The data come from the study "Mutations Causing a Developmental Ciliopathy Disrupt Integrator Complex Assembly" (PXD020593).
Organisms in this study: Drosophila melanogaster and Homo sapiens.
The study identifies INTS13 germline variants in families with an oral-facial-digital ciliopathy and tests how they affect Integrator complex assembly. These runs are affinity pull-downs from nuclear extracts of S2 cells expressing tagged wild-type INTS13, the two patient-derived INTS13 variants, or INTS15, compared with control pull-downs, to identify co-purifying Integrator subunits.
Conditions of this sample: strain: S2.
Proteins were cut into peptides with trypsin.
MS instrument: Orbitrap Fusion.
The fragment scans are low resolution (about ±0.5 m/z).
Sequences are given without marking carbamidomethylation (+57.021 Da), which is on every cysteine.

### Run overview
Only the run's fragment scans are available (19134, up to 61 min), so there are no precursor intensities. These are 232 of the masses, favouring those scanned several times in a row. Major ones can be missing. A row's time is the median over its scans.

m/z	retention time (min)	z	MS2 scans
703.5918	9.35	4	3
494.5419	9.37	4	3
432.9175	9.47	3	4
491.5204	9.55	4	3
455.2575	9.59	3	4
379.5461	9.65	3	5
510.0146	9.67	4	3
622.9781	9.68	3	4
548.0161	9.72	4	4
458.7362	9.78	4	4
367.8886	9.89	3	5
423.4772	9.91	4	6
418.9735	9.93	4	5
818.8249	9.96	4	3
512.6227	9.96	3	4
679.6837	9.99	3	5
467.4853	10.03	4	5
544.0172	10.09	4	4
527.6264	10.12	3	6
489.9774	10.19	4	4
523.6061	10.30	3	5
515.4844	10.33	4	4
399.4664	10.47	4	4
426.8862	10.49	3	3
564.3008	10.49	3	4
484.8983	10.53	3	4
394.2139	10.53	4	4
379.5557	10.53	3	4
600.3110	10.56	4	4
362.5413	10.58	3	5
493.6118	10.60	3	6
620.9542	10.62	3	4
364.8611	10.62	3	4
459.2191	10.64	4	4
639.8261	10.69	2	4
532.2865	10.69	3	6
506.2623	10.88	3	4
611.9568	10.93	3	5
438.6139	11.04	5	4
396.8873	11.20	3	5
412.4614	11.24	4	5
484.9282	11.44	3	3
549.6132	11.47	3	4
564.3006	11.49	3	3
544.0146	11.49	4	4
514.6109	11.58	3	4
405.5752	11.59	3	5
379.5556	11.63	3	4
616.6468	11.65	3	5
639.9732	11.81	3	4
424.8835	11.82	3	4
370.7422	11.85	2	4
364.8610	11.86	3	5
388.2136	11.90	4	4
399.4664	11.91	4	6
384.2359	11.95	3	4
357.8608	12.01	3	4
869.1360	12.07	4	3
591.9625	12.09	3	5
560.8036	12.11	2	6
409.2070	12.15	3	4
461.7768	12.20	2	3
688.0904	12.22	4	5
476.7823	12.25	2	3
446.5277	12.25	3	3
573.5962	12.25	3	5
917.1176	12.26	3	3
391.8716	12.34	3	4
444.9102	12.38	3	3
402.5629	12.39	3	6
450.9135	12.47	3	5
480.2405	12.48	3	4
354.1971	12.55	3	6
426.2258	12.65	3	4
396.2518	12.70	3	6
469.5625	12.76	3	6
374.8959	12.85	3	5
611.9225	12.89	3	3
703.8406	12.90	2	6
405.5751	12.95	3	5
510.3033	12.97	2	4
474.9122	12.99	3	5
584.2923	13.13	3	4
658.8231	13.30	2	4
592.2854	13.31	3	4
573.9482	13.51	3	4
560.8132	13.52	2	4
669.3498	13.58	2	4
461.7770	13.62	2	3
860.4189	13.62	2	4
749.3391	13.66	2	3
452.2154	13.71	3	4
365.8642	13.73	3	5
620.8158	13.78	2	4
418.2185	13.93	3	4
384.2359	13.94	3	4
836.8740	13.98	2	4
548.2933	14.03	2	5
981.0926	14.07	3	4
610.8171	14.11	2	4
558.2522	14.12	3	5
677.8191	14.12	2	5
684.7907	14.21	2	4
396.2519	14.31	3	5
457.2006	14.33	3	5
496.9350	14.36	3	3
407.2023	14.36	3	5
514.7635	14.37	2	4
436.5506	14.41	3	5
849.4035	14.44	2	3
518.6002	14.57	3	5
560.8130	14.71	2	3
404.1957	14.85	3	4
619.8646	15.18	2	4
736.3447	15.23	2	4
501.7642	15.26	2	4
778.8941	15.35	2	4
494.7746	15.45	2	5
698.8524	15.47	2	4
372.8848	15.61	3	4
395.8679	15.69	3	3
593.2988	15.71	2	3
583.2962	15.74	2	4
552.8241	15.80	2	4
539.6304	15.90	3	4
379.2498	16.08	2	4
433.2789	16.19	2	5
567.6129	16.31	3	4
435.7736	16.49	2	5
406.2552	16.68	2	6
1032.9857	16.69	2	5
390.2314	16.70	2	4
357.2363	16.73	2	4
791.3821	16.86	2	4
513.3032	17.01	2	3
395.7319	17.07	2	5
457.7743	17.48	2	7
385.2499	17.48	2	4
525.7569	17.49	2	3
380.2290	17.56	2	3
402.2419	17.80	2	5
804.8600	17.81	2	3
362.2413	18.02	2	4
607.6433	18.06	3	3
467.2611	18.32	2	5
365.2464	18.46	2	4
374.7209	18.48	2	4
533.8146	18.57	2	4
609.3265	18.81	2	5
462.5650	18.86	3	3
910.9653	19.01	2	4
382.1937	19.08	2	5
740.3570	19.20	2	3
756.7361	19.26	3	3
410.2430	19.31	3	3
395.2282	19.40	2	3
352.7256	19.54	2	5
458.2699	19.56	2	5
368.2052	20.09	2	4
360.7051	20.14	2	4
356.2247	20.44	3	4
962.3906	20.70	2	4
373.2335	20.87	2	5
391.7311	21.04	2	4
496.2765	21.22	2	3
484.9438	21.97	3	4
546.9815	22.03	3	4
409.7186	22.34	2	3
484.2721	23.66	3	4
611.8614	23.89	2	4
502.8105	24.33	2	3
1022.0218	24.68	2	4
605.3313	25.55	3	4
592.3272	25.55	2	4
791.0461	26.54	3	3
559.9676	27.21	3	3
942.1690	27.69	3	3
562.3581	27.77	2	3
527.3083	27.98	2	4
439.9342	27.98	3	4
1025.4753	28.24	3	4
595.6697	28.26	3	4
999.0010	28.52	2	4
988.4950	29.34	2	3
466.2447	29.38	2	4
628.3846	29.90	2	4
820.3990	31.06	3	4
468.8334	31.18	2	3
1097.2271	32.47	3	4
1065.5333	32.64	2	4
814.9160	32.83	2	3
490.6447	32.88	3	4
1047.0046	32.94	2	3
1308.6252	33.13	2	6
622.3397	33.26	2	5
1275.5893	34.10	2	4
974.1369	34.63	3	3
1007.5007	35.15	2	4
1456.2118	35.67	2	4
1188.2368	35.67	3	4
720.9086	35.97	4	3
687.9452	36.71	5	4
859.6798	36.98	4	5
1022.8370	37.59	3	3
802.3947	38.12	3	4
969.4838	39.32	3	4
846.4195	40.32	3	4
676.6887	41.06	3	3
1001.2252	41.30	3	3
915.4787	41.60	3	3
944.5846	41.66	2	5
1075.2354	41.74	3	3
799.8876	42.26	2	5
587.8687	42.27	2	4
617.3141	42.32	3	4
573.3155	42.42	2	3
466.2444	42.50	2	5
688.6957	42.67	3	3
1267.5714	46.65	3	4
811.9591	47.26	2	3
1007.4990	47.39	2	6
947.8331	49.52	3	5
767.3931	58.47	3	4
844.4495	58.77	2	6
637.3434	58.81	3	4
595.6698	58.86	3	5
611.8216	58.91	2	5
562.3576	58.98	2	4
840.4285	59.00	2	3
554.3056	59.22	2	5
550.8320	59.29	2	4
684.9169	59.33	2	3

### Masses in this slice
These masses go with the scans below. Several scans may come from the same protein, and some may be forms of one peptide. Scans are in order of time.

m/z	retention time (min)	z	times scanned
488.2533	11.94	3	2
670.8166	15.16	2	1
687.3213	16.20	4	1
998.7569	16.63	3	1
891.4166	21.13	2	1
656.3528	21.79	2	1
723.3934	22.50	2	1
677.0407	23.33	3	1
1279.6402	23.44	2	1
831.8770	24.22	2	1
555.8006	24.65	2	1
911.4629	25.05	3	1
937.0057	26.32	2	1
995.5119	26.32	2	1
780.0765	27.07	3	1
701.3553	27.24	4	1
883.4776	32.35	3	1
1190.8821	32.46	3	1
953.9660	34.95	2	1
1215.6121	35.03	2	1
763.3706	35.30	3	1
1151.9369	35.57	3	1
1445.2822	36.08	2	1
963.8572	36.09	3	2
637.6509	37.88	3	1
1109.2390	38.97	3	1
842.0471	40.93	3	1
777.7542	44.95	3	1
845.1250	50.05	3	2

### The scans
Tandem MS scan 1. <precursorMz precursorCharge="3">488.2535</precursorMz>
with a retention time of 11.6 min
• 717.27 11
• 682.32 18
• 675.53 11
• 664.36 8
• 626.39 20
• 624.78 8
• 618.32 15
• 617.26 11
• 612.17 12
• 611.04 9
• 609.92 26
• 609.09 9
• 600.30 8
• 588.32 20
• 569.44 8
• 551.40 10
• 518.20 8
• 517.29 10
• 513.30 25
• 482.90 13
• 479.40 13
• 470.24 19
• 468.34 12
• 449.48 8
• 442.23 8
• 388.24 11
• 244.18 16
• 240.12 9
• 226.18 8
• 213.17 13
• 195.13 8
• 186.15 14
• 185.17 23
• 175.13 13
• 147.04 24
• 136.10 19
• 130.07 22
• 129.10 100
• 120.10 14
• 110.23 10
Leading candidate: VKEMEEEAEKIK (confidence 99%)
Labelled peaks: {"147.04": "y1 +K", "388.24": "y3 +KI", "517.29": "y4 +E", "588.32": "y5 +A", "618.32": "y10^2", "682.32": "y11^2 +K", "617.26": "b5", "129.10": "y1-H2O", "470.24": "b4-H2O", "600.30": "b5-NH3"}

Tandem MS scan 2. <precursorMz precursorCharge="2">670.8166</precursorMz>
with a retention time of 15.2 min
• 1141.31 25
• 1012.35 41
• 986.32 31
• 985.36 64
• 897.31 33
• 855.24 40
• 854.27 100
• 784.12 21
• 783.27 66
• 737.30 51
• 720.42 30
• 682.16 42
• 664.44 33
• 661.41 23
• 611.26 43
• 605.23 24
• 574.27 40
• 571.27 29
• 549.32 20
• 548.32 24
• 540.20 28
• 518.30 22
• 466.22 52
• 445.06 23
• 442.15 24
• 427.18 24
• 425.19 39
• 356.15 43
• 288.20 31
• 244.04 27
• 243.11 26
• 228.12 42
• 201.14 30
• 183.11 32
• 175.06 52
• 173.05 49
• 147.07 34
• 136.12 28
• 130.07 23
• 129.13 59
Leading candidate: INQMATAADSYR (confidence 99%)
Labelled peaks: {"175.06": "y1 +R", "425.19": "y3 +SY", "611.26": "y5 +AD", "682.16": "y6 +A", "783.27": "y7 +T", "854.27": "y8 +A", "985.36": "y9 +M", "228.12": "b2 +IN", "356.15": "b3 +Q", "548.32": "y10-H2O^2", "605.23": "y11-H2O^2", "540.20": "y4 or b5-H2O", "136.12": "imm Y", "784.12": "y7 iso1", "855.24": "y8 iso1", "986.32": "y9 iso1"}

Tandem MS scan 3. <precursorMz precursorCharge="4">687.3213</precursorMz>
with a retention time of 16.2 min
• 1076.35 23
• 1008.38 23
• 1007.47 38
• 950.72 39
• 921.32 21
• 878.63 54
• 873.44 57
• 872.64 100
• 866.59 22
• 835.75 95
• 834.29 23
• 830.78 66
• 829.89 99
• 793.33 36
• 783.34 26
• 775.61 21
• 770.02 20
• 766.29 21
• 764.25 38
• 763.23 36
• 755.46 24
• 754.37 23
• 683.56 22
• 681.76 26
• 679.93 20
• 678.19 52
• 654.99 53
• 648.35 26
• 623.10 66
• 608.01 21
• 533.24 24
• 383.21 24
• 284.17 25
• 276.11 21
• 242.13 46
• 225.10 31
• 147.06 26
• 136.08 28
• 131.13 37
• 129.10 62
Leading candidate: IQQLLHICSDHYETSSADDEKEK (confidence 99%)
Labelled peaks: {"147.06": "y1 +K", "276.11": "y2 +E", "533.24": "y4 +EK", "648.35": "y5 +D", "763.23": "y6 +D", "834.29": "y7 +A", "921.32": "y8 +S", "770.02": "y13^2", "950.72": "y16^2 +CSD", "1007.47": "y17^2 +I", "793.33": "y20^3 +LLH", "835.75": "y21^3 +Q", "878.63": "y22^3 +Q", "242.13": "b2 +IQ", "129.10": "y1-H2O", "225.10": "b2-NH3", "1076.35": "y18^2 or b9-NH3", "136.08": "imm Y"}

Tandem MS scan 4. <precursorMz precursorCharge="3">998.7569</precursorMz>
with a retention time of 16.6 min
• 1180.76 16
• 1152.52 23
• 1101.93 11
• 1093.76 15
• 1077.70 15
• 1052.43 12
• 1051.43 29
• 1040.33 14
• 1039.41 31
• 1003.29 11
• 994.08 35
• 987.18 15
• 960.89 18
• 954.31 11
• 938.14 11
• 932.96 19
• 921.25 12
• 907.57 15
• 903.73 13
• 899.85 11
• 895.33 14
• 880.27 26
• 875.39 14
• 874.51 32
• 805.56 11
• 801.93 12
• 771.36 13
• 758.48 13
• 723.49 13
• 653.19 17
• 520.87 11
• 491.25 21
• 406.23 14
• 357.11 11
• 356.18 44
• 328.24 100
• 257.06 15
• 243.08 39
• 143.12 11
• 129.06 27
Leading candidate: no peptide assigned

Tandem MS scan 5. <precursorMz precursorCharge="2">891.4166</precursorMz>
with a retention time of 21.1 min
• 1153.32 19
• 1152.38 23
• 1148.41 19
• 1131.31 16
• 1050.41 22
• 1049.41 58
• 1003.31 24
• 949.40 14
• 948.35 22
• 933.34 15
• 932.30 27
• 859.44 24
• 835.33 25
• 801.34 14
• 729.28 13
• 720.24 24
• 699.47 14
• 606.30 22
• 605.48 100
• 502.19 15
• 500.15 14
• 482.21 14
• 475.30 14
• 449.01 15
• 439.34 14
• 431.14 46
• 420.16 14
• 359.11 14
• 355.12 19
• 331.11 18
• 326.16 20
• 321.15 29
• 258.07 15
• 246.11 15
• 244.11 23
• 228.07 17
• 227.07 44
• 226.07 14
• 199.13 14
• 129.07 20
Leading candidate: STGLDCVTLDGDQVSSK (confidence 99%)
Labelled peaks: {"321.15": "y3 +SSK", "420.16": "y4 +V", "720.24": "y7 +GDQ", "835.33": "y8 +D", "948.35": "y9 +L", "1049.41": "y10 +T", "1148.41": "y11 +V", "246.11": "b3 +STG", "359.11": "b4 +L", "129.07": "y1-H2O", "331.11": "a4", "949.40": "y9 iso1", "1050.41": "y10 iso1"}

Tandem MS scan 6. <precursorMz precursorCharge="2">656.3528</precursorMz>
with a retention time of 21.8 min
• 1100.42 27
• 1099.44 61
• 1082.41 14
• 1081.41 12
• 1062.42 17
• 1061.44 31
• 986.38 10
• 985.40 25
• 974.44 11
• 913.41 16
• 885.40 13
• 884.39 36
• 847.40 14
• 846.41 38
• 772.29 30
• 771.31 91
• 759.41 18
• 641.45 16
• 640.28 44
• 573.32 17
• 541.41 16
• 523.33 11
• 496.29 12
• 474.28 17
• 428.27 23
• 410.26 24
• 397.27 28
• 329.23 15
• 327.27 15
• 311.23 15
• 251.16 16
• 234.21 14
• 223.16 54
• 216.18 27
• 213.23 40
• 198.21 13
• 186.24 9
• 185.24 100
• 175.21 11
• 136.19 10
Leading candidate: VINTIMGSVYSK (confidence 99%)
Labelled peaks: {"234.21": "y2 +SK", "397.27": "y3 +Y", "496.29": "y4 +V", "640.28": "y6 +GS", "771.31": "y7 +M", "884.39": "y8 +I", "985.40": "y9 +T", "1099.44": "y10 +N", "213.23": "b2 +VI", "327.27": "b3 +N", "428.27": "b4 +T", "541.41": "b5 +I", "216.18": "y2-H2O", "1082.41": "y10-NH3", "410.26": "b4-H2O", "523.33": "b5-H2O", "1061.44": "b10-NH3", "185.24": "a2", "136.19": "imm Y", "641.45": "y6 iso1", "772.29": "y7 iso1", "885.40": "y8 iso1", "986.38": "y9 iso1", "1062.42": "b10-NH3 iso1", "1100.42": "y10 iso1"}

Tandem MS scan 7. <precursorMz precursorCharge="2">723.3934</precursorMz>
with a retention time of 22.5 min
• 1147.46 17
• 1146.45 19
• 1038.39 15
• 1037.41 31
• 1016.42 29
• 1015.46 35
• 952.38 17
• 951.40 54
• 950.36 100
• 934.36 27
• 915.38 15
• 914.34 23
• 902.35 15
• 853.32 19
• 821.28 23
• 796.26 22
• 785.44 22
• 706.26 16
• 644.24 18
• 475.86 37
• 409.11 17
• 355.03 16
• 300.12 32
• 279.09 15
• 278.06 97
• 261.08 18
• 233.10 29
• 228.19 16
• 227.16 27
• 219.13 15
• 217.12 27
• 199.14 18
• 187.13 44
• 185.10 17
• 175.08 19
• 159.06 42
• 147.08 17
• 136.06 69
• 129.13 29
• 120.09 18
Leading candidate: SVLMTEQQQLLR (confidence 99%)
Labelled peaks: {"175.08": "y1 +R", "785.44": "y6", "914.34": "y7 +E", "1015.46": "y8 +T", "1146.45": "y9 +M", "187.13": "b2 +SV", "300.12": "b3 +L", "159.06": "a2", "915.38": "y7 iso1", "1147.46": "y9 iso1"}

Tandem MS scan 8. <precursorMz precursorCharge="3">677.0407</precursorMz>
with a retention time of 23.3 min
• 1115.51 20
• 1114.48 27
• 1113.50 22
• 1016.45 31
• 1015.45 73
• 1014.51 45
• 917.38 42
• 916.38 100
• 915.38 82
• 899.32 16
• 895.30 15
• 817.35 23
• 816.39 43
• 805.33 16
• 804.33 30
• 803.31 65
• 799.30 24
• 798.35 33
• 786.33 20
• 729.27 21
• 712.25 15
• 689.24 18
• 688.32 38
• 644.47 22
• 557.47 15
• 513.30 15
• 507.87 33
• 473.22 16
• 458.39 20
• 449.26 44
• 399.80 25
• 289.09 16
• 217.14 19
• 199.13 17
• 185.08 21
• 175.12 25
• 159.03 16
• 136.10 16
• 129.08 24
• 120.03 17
Leading candidate: RLTTAADSVVVLDNTALNR (confidence 99%)
Labelled peaks: {"175.12": "y1 +R", "289.09": "y2 +N", "473.22": "y4 +AL", "688.32": "y6 +NT", "803.31": "y7 +D", "916.38": "y8 +L", "1015.45": "y9 +V", "1114.48": "y10 +V", "729.27": "b7", "816.39": "b8 +S", "915.38": "b9 +V", "458.39": "b9^2", "1014.51": "b10 +V", "507.87": "b10^2", "1113.50": "b11 +V", "557.47": "b11^2", "786.33": "y7-NH3", "899.32": "y8-NH3", "712.25": "b7-NH3", "798.35": "b8-H2O", "449.26": "b9-H2O^2", "129.08": "a1", "689.24": "y6 iso1", "804.33": "y7 iso1", "817.35": "b8 iso1", "917.38": "y8 iso1", "1016.45": "y9 iso1", "1115.51": "y10 iso1"}

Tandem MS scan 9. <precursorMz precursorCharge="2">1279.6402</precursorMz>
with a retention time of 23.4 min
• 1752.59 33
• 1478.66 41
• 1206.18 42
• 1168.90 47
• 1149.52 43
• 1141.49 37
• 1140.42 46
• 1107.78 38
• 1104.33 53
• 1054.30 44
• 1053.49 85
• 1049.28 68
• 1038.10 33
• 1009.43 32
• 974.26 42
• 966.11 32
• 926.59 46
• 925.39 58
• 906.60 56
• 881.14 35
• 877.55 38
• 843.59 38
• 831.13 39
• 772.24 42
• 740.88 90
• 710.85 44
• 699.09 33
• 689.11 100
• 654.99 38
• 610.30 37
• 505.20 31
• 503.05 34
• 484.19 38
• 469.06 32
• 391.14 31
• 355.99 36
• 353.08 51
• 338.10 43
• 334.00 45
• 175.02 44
Leading candidate: FWQNLVHQSPASGSISTTNITNR (confidence 99%)
Labelled peaks: {"175.02": "y1 +R", "503.05": "y4 +ITN", "906.60": "y8", "1049.28": "y20^2", "1206.18": "y22^2 +WQ", "334.00": "b2 +FW", "689.11": "b5 +QNL", "925.39": "b7 +VH", "1053.49": "b8 +Q", "1140.42": "b9 +S", "654.99": "b11^2 +PA", "1054.30": "b8 iso1", "1141.49": "b9 iso1"}

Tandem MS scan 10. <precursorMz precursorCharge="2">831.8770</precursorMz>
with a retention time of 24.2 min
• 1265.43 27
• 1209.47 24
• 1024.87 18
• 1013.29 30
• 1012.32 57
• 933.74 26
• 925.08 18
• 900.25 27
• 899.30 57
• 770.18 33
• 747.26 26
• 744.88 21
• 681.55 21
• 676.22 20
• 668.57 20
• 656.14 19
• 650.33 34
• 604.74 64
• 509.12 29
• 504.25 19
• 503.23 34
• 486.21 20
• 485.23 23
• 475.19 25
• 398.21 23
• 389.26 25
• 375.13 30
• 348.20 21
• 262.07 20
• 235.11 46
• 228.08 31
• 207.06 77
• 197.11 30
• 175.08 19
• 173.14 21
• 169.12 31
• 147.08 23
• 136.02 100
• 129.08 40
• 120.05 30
Leading candidate: AYYGPVIENFSCDK (confidence 99%)
Labelled peaks: {"147.08": "y1 +K", "262.07": "y2 +D", "509.12": "y4 +SC", "656.14": "y5 +F", "770.18": "y6 +N", "899.30": "y7 +E", "1012.32": "y8 +I", "604.74": "y10^2 +PV", "1265.43": "y11 +G", "235.11": "b2 +AY", "398.21": "b3 +Y", "129.08": "y1-H2O", "207.06": "a2", "120.05": "imm F", "136.02": "imm Y", "900.25": "y7 iso1", "1013.29": "y8 iso1"}

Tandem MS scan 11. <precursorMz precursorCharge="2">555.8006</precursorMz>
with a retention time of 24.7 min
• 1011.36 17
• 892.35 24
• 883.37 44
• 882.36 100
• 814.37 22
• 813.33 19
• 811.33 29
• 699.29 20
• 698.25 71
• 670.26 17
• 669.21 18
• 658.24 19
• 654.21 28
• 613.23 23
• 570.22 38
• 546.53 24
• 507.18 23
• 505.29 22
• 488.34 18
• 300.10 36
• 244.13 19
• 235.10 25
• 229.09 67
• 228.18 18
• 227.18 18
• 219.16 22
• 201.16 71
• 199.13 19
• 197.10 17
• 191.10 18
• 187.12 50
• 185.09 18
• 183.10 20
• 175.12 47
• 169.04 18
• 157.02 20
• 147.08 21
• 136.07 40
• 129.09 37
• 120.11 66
Leading candidate: VEAIQFTFR (confidence 99%)
Labelled peaks: {"175.12": "y1 +R", "570.22": "y4 +FTF", "698.25": "y5 +Q", "811.33": "y6 +I", "882.36": "y7 +A", "1011.36": "y8 +E", "229.09": "b2 +VE", "300.10": "b3 +A", "157.02": "y1-H2O", "201.16": "a2", "546.53": "p-H2O^2", "120.11": "imm F", "699.29": "y5 iso1", "883.37": "y7 iso1"}

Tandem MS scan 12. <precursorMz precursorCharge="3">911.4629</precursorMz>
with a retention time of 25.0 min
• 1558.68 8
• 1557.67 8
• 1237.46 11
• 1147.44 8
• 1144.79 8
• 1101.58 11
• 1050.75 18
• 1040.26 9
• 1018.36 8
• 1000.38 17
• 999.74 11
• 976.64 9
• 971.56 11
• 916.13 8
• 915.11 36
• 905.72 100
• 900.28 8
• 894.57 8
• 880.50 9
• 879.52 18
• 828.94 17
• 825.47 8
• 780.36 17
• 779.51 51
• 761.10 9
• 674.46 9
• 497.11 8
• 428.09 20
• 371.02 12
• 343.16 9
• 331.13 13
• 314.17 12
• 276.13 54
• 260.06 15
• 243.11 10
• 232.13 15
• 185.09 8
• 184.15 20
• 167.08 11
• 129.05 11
Leading candidate: QMAGGSTTGLATVPLSLEEKQEIDTR (confidence 99%)
Labelled peaks: {"276.13": "y2 +TR", "761.10": "y6", "1018.36": "y8 +EK", "1147.44": "y9 +E", "674.46": "y11^2 +SL", "1557.67": "y13 +PL", "779.51": "y13^2", "828.94": "y14^2 +V", "879.52": "y15^2 +T", "915.11": "y16^2 +A", "971.56": "y17^2 +L", "1101.58": "y20^2 +TTG", "1144.79": "y21^2 +S", "1237.46": "y24^2 +AGG", "825.47": "y24^3", "260.06": "b2 +QM", "331.13": "b3 +A", "243.11": "b2-NH3", "314.17": "b3-NH3", "371.02": "b4-NH3", "428.09": "b5-NH3", "232.13": "a2", "1000.38": "y18^2 or y8-H2O", "1050.75": "y19^2 or b21^2", "905.72": "p-H2O^3", "1558.68": "y13 iso1"}

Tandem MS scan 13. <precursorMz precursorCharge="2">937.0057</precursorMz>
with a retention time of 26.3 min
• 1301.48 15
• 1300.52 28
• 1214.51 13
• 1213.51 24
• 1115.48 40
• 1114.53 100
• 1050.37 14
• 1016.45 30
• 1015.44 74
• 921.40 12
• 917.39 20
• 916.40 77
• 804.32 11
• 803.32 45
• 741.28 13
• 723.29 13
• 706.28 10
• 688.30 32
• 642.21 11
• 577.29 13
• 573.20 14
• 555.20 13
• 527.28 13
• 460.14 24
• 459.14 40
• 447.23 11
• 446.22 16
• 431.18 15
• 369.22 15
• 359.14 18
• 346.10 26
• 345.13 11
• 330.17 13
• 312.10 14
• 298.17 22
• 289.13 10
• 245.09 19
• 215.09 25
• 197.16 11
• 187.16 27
Against scan 8, this peptide measures about 156.10 Da lighter. Shared peaks include that scan's y2, y6, y7, y8, y9 and y10. Shifted by that mass: that scan's b7 to 573.20 (b6 here).
Leading candidate: LTTAADSVVVLDNTALNR (confidence 99%)
Labelled peaks: {"289.13": "y2 +NR", "688.30": "y6", "803.32": "y7 +D", "916.40": "y8 +L", "1015.44": "y9 +V", "1114.53": "y10 +V", "1213.51": "y11 +V", "1300.52": "y12 +S", "215.09": "b2 +LT", "573.20": "b6", "197.16": "b2-H2O", "298.17": "b3-H2O", "369.22": "b4-H2O", "555.20": "b6-H2O", "642.21": "b7-H2O", "741.28": "b8-H2O", "187.16": "a2", "359.14": "a4", "804.32": "y7 iso1", "917.39": "y8 iso1", "1016.45": "y9 iso1", "1115.48": "y10 iso1", "1214.51": "y11 iso1", "1301.48": "y12 iso1"}

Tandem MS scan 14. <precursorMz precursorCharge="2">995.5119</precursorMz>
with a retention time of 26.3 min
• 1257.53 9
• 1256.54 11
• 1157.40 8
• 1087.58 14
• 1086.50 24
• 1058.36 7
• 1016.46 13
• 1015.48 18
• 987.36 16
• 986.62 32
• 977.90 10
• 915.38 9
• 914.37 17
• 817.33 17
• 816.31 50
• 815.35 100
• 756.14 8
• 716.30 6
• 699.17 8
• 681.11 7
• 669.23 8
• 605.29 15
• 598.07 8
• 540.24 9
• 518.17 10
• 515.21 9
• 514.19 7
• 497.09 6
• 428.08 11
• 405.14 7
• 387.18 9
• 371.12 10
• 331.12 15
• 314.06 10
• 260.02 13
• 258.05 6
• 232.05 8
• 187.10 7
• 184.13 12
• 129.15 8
Against scan 12, this peptide measures about 742.36 Da lighter. Shared peaks include that scan's b2 and b3. Moved by the same mass: scan 12's y9 to 405.14 (y3 here), y13 to 815.35 (y7 here).
Leading candidate: QMAGGSTTGLATVPLSLEEK (confidence 99%)
Labelled peaks: {"405.14": "y3 +EEK", "518.17": "y4 +L", "605.29": "y5 +S", "815.35": "y7 +PL", "914.37": "y8 +V", "1015.48": "y9 +T", "1086.50": "y10 +A", "1256.54": "y12 +GL", "260.02": "b2 +QM", "331.12": "b3 +A", "129.15": "y1-H2O", "258.05": "y2-H2O", "387.18": "y3-H2O", "314.06": "b3-NH3", "371.12": "b4-NH3", "428.08": "b5-NH3", "514.19": "b6-H2O", "515.21": "b6-NH3", "716.30": "b8-H2O", "1058.36": "b12-H2O", "1157.40": "b13-H2O", "232.05": "a2", "986.62": "p-H2O^2", "987.36": "p-NH3^2", "816.31": "y7 iso1", "915.38": "y8 iso1", "1016.46": "y9 iso1", "1087.58": "y10 iso1", "1257.53": "y12 iso1"}

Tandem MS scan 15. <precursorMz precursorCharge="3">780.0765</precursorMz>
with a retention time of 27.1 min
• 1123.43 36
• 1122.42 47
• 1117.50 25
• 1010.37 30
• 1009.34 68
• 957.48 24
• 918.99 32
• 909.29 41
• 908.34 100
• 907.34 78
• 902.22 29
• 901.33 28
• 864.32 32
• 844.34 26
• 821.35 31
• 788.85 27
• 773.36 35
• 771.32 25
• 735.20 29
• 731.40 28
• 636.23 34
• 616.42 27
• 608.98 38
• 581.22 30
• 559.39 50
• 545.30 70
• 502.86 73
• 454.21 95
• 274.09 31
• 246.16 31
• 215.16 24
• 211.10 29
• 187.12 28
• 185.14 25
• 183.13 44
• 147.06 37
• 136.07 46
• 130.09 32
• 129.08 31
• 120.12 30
Leading candidate: CIAVHPTQPLVLTSSDDMLIK (confidence 99%)
Labelled peaks: {"147.06": "y1 +K", "187.12": "y3^2 +LI", "821.35": "y7", "908.34": "y8 +S", "1009.34": "y9 +T", "1122.42": "y10 +L", "274.09": "b2 +CI", "581.22": "b5 +AVH", "907.34": "b8 +PTQ", "454.21": "b8^2", "502.86": "b9^2 +P", "1117.50": "b10 +L", "559.39": "b10^2", "608.98": "b11^2 +V", "129.08": "y1-H2O", "771.32": "y14-H2O^2", "246.16": "a2", "909.29": "y8 iso1", "1010.37": "y9 iso1", "1123.43": "y10 iso1"}

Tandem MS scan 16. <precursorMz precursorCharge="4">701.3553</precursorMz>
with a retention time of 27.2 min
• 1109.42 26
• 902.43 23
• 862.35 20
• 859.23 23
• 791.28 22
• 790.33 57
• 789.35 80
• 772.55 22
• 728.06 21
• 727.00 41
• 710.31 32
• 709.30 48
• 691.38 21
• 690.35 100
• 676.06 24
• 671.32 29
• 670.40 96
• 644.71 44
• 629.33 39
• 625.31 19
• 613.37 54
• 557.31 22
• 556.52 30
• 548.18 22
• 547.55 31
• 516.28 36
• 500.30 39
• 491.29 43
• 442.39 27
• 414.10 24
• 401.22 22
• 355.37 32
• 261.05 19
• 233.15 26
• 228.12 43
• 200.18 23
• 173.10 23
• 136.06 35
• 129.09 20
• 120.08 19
Leading candidate: SNHHCYISILNIIQGEVDPTQVHK (confidence 90%)
Labelled peaks: {"709.30": "y6", "355.37": "y6^2", "1109.42": "y10", "676.06": "y12^2 +IQ", "789.35": "y14^2 +NI", "902.43": "y16^2 +IL", "500.30": "b8^2", "613.37": "b10^2 +IL", "670.40": "b11^2 +N", "727.00": "b12^2 +I", "129.09": "y1-H2O", "136.06": "imm Y"}

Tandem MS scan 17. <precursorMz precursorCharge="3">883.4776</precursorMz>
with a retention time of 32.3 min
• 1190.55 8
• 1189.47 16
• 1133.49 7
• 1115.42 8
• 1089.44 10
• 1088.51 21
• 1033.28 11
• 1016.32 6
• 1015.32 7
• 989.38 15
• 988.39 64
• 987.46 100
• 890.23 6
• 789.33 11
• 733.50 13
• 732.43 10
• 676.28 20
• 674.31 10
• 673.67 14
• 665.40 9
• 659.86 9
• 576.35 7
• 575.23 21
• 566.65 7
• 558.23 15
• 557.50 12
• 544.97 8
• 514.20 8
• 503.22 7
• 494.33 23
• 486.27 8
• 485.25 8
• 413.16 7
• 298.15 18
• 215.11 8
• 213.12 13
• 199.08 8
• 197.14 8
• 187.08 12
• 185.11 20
Leading candidate: VLGNFETGQSVLTLTTPTLTPTTTR (confidence 99%)
Labelled peaks: {"575.23": "y5", "676.28": "y6 +T", "789.33": "y7 +L", "987.46": "y9 +PT", "494.33": "y9^2", "1088.51": "y10 +T", "544.97": "y10^2", "1189.47": "y11 +T", "1133.49": "y21^2", "213.12": "b2 +VL", "1033.28": "b10", "566.65": "b11^2 +V", "673.67": "b13^2 +LT", "558.23": "y5-NH3", "514.20": "b5-NH3", "1015.32": "b10-H2O", "1115.42": "b11-NH3", "185.11": "a2", "503.22": "a5", "576.35": "y5 iso1", "988.39": "y9 iso1", "1089.44": "y10 iso1"}

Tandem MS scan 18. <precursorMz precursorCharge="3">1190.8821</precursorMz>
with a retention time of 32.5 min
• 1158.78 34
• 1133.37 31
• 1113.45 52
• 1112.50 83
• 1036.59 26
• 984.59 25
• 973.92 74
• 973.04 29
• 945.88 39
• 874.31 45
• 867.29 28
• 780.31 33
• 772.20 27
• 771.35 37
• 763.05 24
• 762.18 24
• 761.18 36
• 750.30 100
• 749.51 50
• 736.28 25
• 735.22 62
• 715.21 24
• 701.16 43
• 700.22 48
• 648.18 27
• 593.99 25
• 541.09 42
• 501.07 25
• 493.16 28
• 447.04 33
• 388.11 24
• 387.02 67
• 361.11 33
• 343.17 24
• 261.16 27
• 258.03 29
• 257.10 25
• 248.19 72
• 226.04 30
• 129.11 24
Leading candidate: MEMQQLLQGPQVENPYGEPCEPEDAPELITK (confidence 90%)
Labelled peaks: {"248.19": "y2 +TK", "361.11": "y3 +I", "700.22": "y6 +PEL", "771.35": "y7 +A", "1112.50": "y10 +PED", "973.04": "y17^2", "648.18": "b5", "761.18": "b6 +L", "874.31": "b7 +L", "129.11": "y1-H2O", "343.17": "y3-H2O", "1113.45": "y10 iso1"}

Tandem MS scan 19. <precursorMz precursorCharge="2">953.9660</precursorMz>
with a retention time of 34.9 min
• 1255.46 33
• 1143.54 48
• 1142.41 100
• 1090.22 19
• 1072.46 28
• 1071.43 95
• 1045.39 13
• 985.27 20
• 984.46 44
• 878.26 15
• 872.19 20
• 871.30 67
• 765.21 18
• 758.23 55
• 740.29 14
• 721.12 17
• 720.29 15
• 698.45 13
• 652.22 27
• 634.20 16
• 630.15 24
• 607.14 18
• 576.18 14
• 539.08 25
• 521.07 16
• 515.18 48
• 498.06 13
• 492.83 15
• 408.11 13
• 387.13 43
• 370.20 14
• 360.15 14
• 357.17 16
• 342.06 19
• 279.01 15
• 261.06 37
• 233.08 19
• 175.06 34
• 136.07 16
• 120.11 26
Leading candidate: MEYDLLASLIQDQPDR (confidence 99%)
Labelled peaks: {"175.06": "y1 +R", "387.13": "y3 +PD", "515.18": "y4 +Q", "630.15": "y5 +D", "758.23": "y6 +Q", "871.30": "y7 +I", "984.46": "y8 +L", "492.83": "y8^2", "1071.43": "y9 +S", "1142.41": "y10 +A", "1255.46": "y11 +L", "261.06": "b2 +ME", "539.08": "b4 +YD", "652.22": "b5 +L", "765.21": "b6 +L", "498.06": "y4-NH3", "740.29": "y6-H2O", "521.07": "b4-H2O", "634.20": "b5-H2O", "233.08": "a2", "136.07": "imm Y", "872.19": "y7 iso1", "985.27": "y8 iso1", "1072.46": "y9 iso1", "1143.54": "y10 iso1"}

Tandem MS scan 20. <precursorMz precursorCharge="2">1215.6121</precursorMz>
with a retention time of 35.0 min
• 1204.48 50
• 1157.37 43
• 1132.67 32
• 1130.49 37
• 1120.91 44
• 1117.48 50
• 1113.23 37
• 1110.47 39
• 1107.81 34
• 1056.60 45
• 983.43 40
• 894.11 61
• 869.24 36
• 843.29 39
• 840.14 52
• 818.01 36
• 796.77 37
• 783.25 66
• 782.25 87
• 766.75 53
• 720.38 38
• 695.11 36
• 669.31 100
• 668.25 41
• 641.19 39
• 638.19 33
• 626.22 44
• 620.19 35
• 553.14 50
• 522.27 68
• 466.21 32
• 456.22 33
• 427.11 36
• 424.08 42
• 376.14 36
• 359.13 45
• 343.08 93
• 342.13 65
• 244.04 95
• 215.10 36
Leading candidate: NEVVNLLESAGFSSSNPYYIVK (confidence 90%)
Labelled peaks: {"359.13": "y3 +IVK", "522.27": "y4 +Y", "983.43": "y8", "1157.37": "y10 +SS", "244.04": "b2 +NE", "343.08": "b3 +V", "669.31": "b6 +VNL", "782.25": "y6 or b7"}

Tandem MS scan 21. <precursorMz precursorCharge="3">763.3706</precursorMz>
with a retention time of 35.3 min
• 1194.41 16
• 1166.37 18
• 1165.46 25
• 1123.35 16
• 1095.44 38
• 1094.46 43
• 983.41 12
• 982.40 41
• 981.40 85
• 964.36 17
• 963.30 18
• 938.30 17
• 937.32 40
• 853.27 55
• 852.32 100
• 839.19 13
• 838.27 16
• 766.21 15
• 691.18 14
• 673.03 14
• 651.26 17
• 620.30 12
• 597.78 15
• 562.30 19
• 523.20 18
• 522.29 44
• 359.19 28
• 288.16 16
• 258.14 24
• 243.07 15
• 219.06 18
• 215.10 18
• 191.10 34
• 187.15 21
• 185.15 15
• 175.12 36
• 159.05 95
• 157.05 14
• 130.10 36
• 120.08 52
Leading candidate: AFGSAQEFVWALESNEYAIR (confidence 99%)
Labelled peaks: {"175.12": "y1 +R", "288.16": "y2 +I", "359.19": "y3 +A", "522.29": "y4 +Y", "651.26": "y5 +E", "852.32": "y7 +SN", "981.40": "y8 +E", "1094.46": "y9 +L", "1165.46": "y10 +A", "219.06": "b2 +AF", "691.18": "b7", "838.27": "b8 +F", "937.32": "b9 +V", "1123.35": "b10 +W", "1194.41": "b11 +A", "597.78": "b11^2", "157.05": "y1-H2O", "258.14": "b3-H2O", "191.10": "a2", "562.30": "b6 or b10^2", "963.30": "y16^2 or y8-H2O", "120.08": "imm F", "159.05": "imm W", "523.20": "y4 iso1", "853.27": "y7 iso1", "938.30": "b9 iso1", "982.40": "y8 iso1", "1166.37": "y10 iso1"}

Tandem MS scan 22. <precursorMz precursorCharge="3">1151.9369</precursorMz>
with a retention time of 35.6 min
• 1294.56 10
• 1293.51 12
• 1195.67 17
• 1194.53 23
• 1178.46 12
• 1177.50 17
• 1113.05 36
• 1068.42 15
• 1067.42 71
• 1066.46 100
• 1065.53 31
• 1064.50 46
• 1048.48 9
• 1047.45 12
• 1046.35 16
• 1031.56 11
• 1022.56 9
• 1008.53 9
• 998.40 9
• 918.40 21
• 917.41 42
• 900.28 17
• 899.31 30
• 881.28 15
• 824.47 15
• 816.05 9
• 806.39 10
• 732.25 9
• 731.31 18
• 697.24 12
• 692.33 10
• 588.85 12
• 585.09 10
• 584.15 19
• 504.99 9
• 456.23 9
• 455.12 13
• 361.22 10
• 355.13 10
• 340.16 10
Leading candidate: KLIQTFSVFPNQDEISDVVVQPYNSMLTLK (confidence 90%)
Labelled peaks: {"361.22": "y3 +TLK", "692.33": "y6 +SML", "806.39": "y7 +N", "1066.46": "y9 +PY", "1194.53": "y10 +Q", "1293.51": "y11 +V", "355.13": "b3 +KLI", "584.15": "b5 +QT", "731.31": "b6 +F", "917.41": "b8 +SV", "1064.50": "b9 +F", "824.47": "b14^2", "881.28": "b15^2 +I", "1031.56": "b18^2 +SDV", "1177.50": "y10-NH3", "1022.56": "b18-H2O^2", "585.09": "b5 iso1", "732.25": "b6 iso1", "918.40": "b8 iso1", "1065.53": "b9 iso1", "1067.42": "y9 iso1", "1178.46": "y10-NH3 iso1", "1294.56": "y11 iso1"}

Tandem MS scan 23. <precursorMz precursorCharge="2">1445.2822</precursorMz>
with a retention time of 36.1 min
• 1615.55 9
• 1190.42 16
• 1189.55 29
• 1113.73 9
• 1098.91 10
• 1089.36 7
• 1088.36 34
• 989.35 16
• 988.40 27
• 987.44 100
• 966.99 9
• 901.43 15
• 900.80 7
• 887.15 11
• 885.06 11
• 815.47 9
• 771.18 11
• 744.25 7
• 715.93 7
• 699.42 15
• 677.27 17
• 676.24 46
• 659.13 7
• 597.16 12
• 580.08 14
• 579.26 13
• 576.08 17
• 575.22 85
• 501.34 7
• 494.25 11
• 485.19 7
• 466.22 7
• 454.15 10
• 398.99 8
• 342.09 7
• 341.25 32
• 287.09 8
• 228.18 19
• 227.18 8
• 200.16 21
Leading candidate: NLILGNFETGQSVLTLTTPTLTPTTTR (confidence 90%)
Labelled peaks: {"575.22": "y5", "676.24": "y6 +T", "987.44": "y9 +PTL", "1088.36": "y10 +T", "1189.55": "y11 +T", "228.18": "b2 +NL", "341.25": "b3 +I", "454.15": "b4 +L", "901.43": "b8", "659.13": "y6-NH3", "494.25": "b5-NH3", "200.16": "a2", "597.16": "a6", "744.25": "a7", "576.08": "y5 iso1", "677.27": "y6 iso1", "988.40": "y9 iso1", "1089.36": "y10 iso1", "1190.42": "y11 iso1"}

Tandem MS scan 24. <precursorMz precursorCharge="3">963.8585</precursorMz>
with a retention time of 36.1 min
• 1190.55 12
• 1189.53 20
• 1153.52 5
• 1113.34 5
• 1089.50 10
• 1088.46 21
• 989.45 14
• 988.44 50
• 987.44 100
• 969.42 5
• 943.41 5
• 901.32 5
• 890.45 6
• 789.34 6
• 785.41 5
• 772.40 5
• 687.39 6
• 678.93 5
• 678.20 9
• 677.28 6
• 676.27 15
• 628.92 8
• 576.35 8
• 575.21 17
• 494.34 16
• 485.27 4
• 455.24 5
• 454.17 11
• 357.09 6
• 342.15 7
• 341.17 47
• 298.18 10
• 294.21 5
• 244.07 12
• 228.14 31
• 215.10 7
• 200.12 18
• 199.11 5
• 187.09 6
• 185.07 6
Same neutral mass as scan 23, at another charge and at about the same time. Recurring here: scan 23's b2, b3, b4, y5, y6, y9, y10 and y11.
Leading candidate: NLILGNFETGQSVLTLTTPTLTPTTTR (confidence 99%)
Labelled peaks: {"575.21": "y5", "676.27": "y6 +T", "789.34": "y7 +L", "890.45": "y8 +T", "987.44": "y9 +P", "494.34": "y9^2", "1088.46": "y10 +T", "1189.53": "y11 +T", "228.14": "b2 +NL", "341.17": "b3 +I", "454.17": "b4 +L", "687.39": "b13^2", "969.42": "y9-H2O", "678.20": "b13-H2O^2", "785.41": "b15-H2O^2", "200.12": "a2", "576.35": "y5 iso1", "677.28": "y6 iso1", "988.44": "y9 iso1", "1089.50": "y10 iso1", "1190.55": "y11 iso1"}

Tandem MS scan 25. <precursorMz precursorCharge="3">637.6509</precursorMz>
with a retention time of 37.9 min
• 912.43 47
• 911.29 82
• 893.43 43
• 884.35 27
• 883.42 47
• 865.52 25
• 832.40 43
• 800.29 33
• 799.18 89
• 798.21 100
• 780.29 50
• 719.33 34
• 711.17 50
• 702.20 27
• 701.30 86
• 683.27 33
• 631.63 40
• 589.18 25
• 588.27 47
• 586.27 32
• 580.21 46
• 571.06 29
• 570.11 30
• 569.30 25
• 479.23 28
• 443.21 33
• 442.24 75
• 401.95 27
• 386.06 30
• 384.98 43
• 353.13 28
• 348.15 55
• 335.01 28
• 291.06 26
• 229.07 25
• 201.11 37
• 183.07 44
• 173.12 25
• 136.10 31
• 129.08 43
Leading candidate: QLCADIISVLSMTMGSGK (confidence 99%)
Labelled peaks: {"291.06": "y3 +SGK", "348.15": "y4 +G", "479.23": "y5 +M", "580.21": "y6 +T", "711.17": "y7 +M", "798.21": "y8 +S", "911.29": "y9 +L", "401.95": "b3 +QLC", "588.27": "b5 +AD", "701.30": "b6 +I", "129.08": "y1-H2O", "570.11": "b5-H2O", "683.27": "b6-H2O", "631.63": "p-H2O^3", "702.20": "b6 iso1", "912.43": "y9 iso1"}

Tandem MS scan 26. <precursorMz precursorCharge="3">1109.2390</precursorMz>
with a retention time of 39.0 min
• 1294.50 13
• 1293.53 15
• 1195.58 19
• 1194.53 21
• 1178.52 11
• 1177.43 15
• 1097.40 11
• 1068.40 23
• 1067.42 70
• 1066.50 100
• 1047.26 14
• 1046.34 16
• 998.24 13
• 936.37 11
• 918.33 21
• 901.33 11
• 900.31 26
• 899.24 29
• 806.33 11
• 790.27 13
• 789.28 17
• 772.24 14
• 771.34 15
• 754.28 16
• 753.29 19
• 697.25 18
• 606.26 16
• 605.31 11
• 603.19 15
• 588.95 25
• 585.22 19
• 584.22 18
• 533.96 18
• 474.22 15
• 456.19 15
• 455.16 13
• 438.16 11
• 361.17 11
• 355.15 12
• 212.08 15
Compared with scan 22, this peptide measures about 128.09 Da lighter. The peaks in common include scan 22's y3, y7, y9, y10 and y11. Shifted by that mass: scan 22's b5 to 456.19 (b4 here), b6 to 603.19 (b5 here), b9 to 936.37 (b8 here).
Leading candidate: LIQTFSVFPNQDEISDVVVQPYNSMLTLK (confidence 90%)
Labelled peaks: {"361.17": "y3 +TLK", "474.22": "y4 +L", "605.31": "y5 +M", "806.33": "y7 +NS", "1066.50": "y9 +PY", "533.96": "y9^2", "1194.53": "y10 +Q", "1293.53": "y11 +V", "355.15": "b3 +LIQ", "456.19": "b4 +T", "603.19": "b5 +F", "936.37": "b8 +SVF", "1177.43": "y10-NH3", "438.16": "b4-H2O", "585.22": "b5-H2O", "771.34": "b7-H2O", "789.28": "b7 or y7-NH3", "918.33": "b16^2 or b8-H2O", "1067.42": "y9 iso1", "1178.52": "y10-NH3 iso1", "1294.50": "y11 iso1"}

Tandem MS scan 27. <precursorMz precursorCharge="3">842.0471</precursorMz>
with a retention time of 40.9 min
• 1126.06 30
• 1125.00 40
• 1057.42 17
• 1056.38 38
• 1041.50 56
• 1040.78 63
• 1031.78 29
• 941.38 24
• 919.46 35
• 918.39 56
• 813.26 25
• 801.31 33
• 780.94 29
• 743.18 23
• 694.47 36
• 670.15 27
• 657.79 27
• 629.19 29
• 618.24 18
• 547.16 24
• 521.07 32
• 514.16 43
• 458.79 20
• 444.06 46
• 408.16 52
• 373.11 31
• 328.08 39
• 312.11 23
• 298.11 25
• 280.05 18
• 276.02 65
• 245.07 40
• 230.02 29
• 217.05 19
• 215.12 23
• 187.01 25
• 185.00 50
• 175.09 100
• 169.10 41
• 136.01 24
Leading candidate: CDPAPFYLFDEIDQALDAMHR (confidence 99%)
Labelled peaks: {"175.09": "y1 +R", "312.11": "y2 +H", "514.16": "y4 +AM", "629.19": "y5 +D", "813.26": "y7 +AL", "941.38": "y8 +Q", "1056.38": "y9 +D", "780.94": "y13^2", "521.07": "y13^3", "1040.78": "y17^2", "694.47": "y17^3", "1125.00": "y19^2 +PA", "276.02": "b2 +CD", "373.11": "b3 +P", "187.01": "b3^2", "444.06": "b4 +A", "670.15": "b6-H2O", "136.01": "imm Y", "1057.42": "y9 iso1"}

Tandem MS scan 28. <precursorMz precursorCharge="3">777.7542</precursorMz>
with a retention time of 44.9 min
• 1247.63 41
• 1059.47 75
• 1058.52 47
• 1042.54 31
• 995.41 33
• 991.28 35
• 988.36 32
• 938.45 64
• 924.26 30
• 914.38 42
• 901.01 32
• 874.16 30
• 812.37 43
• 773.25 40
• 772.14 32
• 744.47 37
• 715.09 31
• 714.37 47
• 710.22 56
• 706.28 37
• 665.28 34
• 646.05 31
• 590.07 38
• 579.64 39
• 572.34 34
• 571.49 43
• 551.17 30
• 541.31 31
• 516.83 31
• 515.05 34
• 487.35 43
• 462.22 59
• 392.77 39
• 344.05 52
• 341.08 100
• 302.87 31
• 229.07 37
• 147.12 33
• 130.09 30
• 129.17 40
Leading candidate: QLMNPM(ox)AVAGLMATLVSLLDVK (confidence 45%); else QLMNPMAVAGLM(ox)ATLVSLLDVK (confidence 30%); else QLM(ox)NPMAVAGLMATLVSLLDVK (confidence 10%)
Localization is not certain.
Labelled peaks, assuming the first: {"147.12": "y1 +K", "773.25": "y7", "1058.52": "y10 +ATL", "571.49": "b11^2"}

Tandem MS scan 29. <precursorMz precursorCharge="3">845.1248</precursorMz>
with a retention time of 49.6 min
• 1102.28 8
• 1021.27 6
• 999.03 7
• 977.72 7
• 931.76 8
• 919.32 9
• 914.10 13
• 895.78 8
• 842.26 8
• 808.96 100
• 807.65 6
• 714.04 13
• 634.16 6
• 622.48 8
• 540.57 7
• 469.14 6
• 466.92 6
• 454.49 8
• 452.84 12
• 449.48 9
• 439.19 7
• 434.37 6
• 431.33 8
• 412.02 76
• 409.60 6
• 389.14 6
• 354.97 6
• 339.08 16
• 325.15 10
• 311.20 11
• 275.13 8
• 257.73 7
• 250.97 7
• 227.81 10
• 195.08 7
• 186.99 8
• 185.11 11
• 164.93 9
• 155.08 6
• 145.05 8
Leading candidate: no reliable match

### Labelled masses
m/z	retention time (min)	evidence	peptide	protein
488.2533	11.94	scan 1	VKEMEEEAEKIK	Pabp2
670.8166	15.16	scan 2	INQMATAADSYR	SMC3
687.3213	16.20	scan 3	IQQLLHICSDHYETSSADDEKEK	Rpn1
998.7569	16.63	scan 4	unlabelled	-
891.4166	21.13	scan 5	STGLDCVTLDGDQVSSK	SMC3
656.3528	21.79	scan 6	VINTIMGSVYSK	gammaTub23C
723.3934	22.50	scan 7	SVLMTEQQQLLR	SMC3
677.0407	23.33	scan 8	RLTTAADSVVVLDNTALNR	gammaTub23C
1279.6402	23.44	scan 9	FWQNLVHQSPASGSISTTNITNR	Nurf-38
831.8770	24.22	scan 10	AYYGPVIENFSCDK	SMC3
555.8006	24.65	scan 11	VEAIQFTFR	SMC3
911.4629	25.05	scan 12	QMAGGSTTGLATVPLSLEEKQEIDTR	Pabp2
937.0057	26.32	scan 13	LTTAADSVVVLDNTALNR	gammaTub23C
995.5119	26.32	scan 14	QMAGGSTTGLATVPLSLEEK	Pabp2
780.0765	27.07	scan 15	CIAVHPTQPLVLTSSDDMLIK	beta'COP
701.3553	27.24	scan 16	SNHHCYISILNIIQGEVDPTQVHK	gammaTub23C
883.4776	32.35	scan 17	VLGNFETGQSVLTLTTPTLTPTTTR	a variant or close relative of kay-RA
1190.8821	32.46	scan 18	MEMQQLLQGPQVENPYGEPCEPEDAPELITK	CstF64
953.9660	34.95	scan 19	MEYDLLASLIQDQPDR	thoc7
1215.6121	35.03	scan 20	NEVVNLLESAGFSSSNPYYIVK	SMC3
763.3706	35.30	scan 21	AFGSAQEFVWALESNEYAIR	beta'COP
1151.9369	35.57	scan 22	KLIQTFSVFPNQDEISDVVVQPYNSMLTLK	gammaTub23C
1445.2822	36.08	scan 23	NLILGNFETGQSVLTLTTPTLTPTTTR	kay-RA
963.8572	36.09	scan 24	NLILGNFETGQSVLTLTTPTLTPTTTR	kay-RA
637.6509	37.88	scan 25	QLCADIISVLSMTMGSGK	Rpn1
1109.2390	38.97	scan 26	LIQTFSVFPNQDEISDVVVQPYNSMLTLK	gammaTub23C
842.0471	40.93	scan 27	CDPAPFYLFDEIDQALDAMHR	SMC3
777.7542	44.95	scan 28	QLMNPM(ox)AVAGLMATLVSLLDVK (site uncertain)	Rpn1
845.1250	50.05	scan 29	unlabelled	-

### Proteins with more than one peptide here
- Scans 1, 12 and 14: 3 peptides of Polyadenylate-binding protein 2 (Pabp2, Q7KNF2). These scans cover residues 51-62 and 71-96 of its 224 residues.
- Scans 2, 5, 7, 10, 11, 20 and 27: 7 peptides of Structural maintenance of chromosomes protein (SMC3, Q24098). These scans cover residues 150-171, 175-186, 320-331, 563-576, 677-693, 1056-1064 and 1148-1168 of its 1231 residues.
- Scans 3, 25 and 28: 3 peptides of 26S proteasome non-ATPase regulatory subunit 2 (Rpn1, Q9VW54). These scans cover residues 118-135, 610-632 and 797-818 of its 919 residues.
- Scans 6, 8, 13, 16, 22 and 26: 6 peptides of Tubulin gamma-1 chain (gammaTub23C, P23257). These scans cover residues 73-84, 164-212 and 317-340 of its 475 residues.
- Scans 15 and 21: 2 peptides of Coatomer subunit beta' (beta'COP, O62621). These scans cover residues 104-124 and 389-408 of its 914 residues.
- Scans 17, 23 and 24: 2 peptides of LD16083p (kay-RA, C4JC86) or of its close relatives.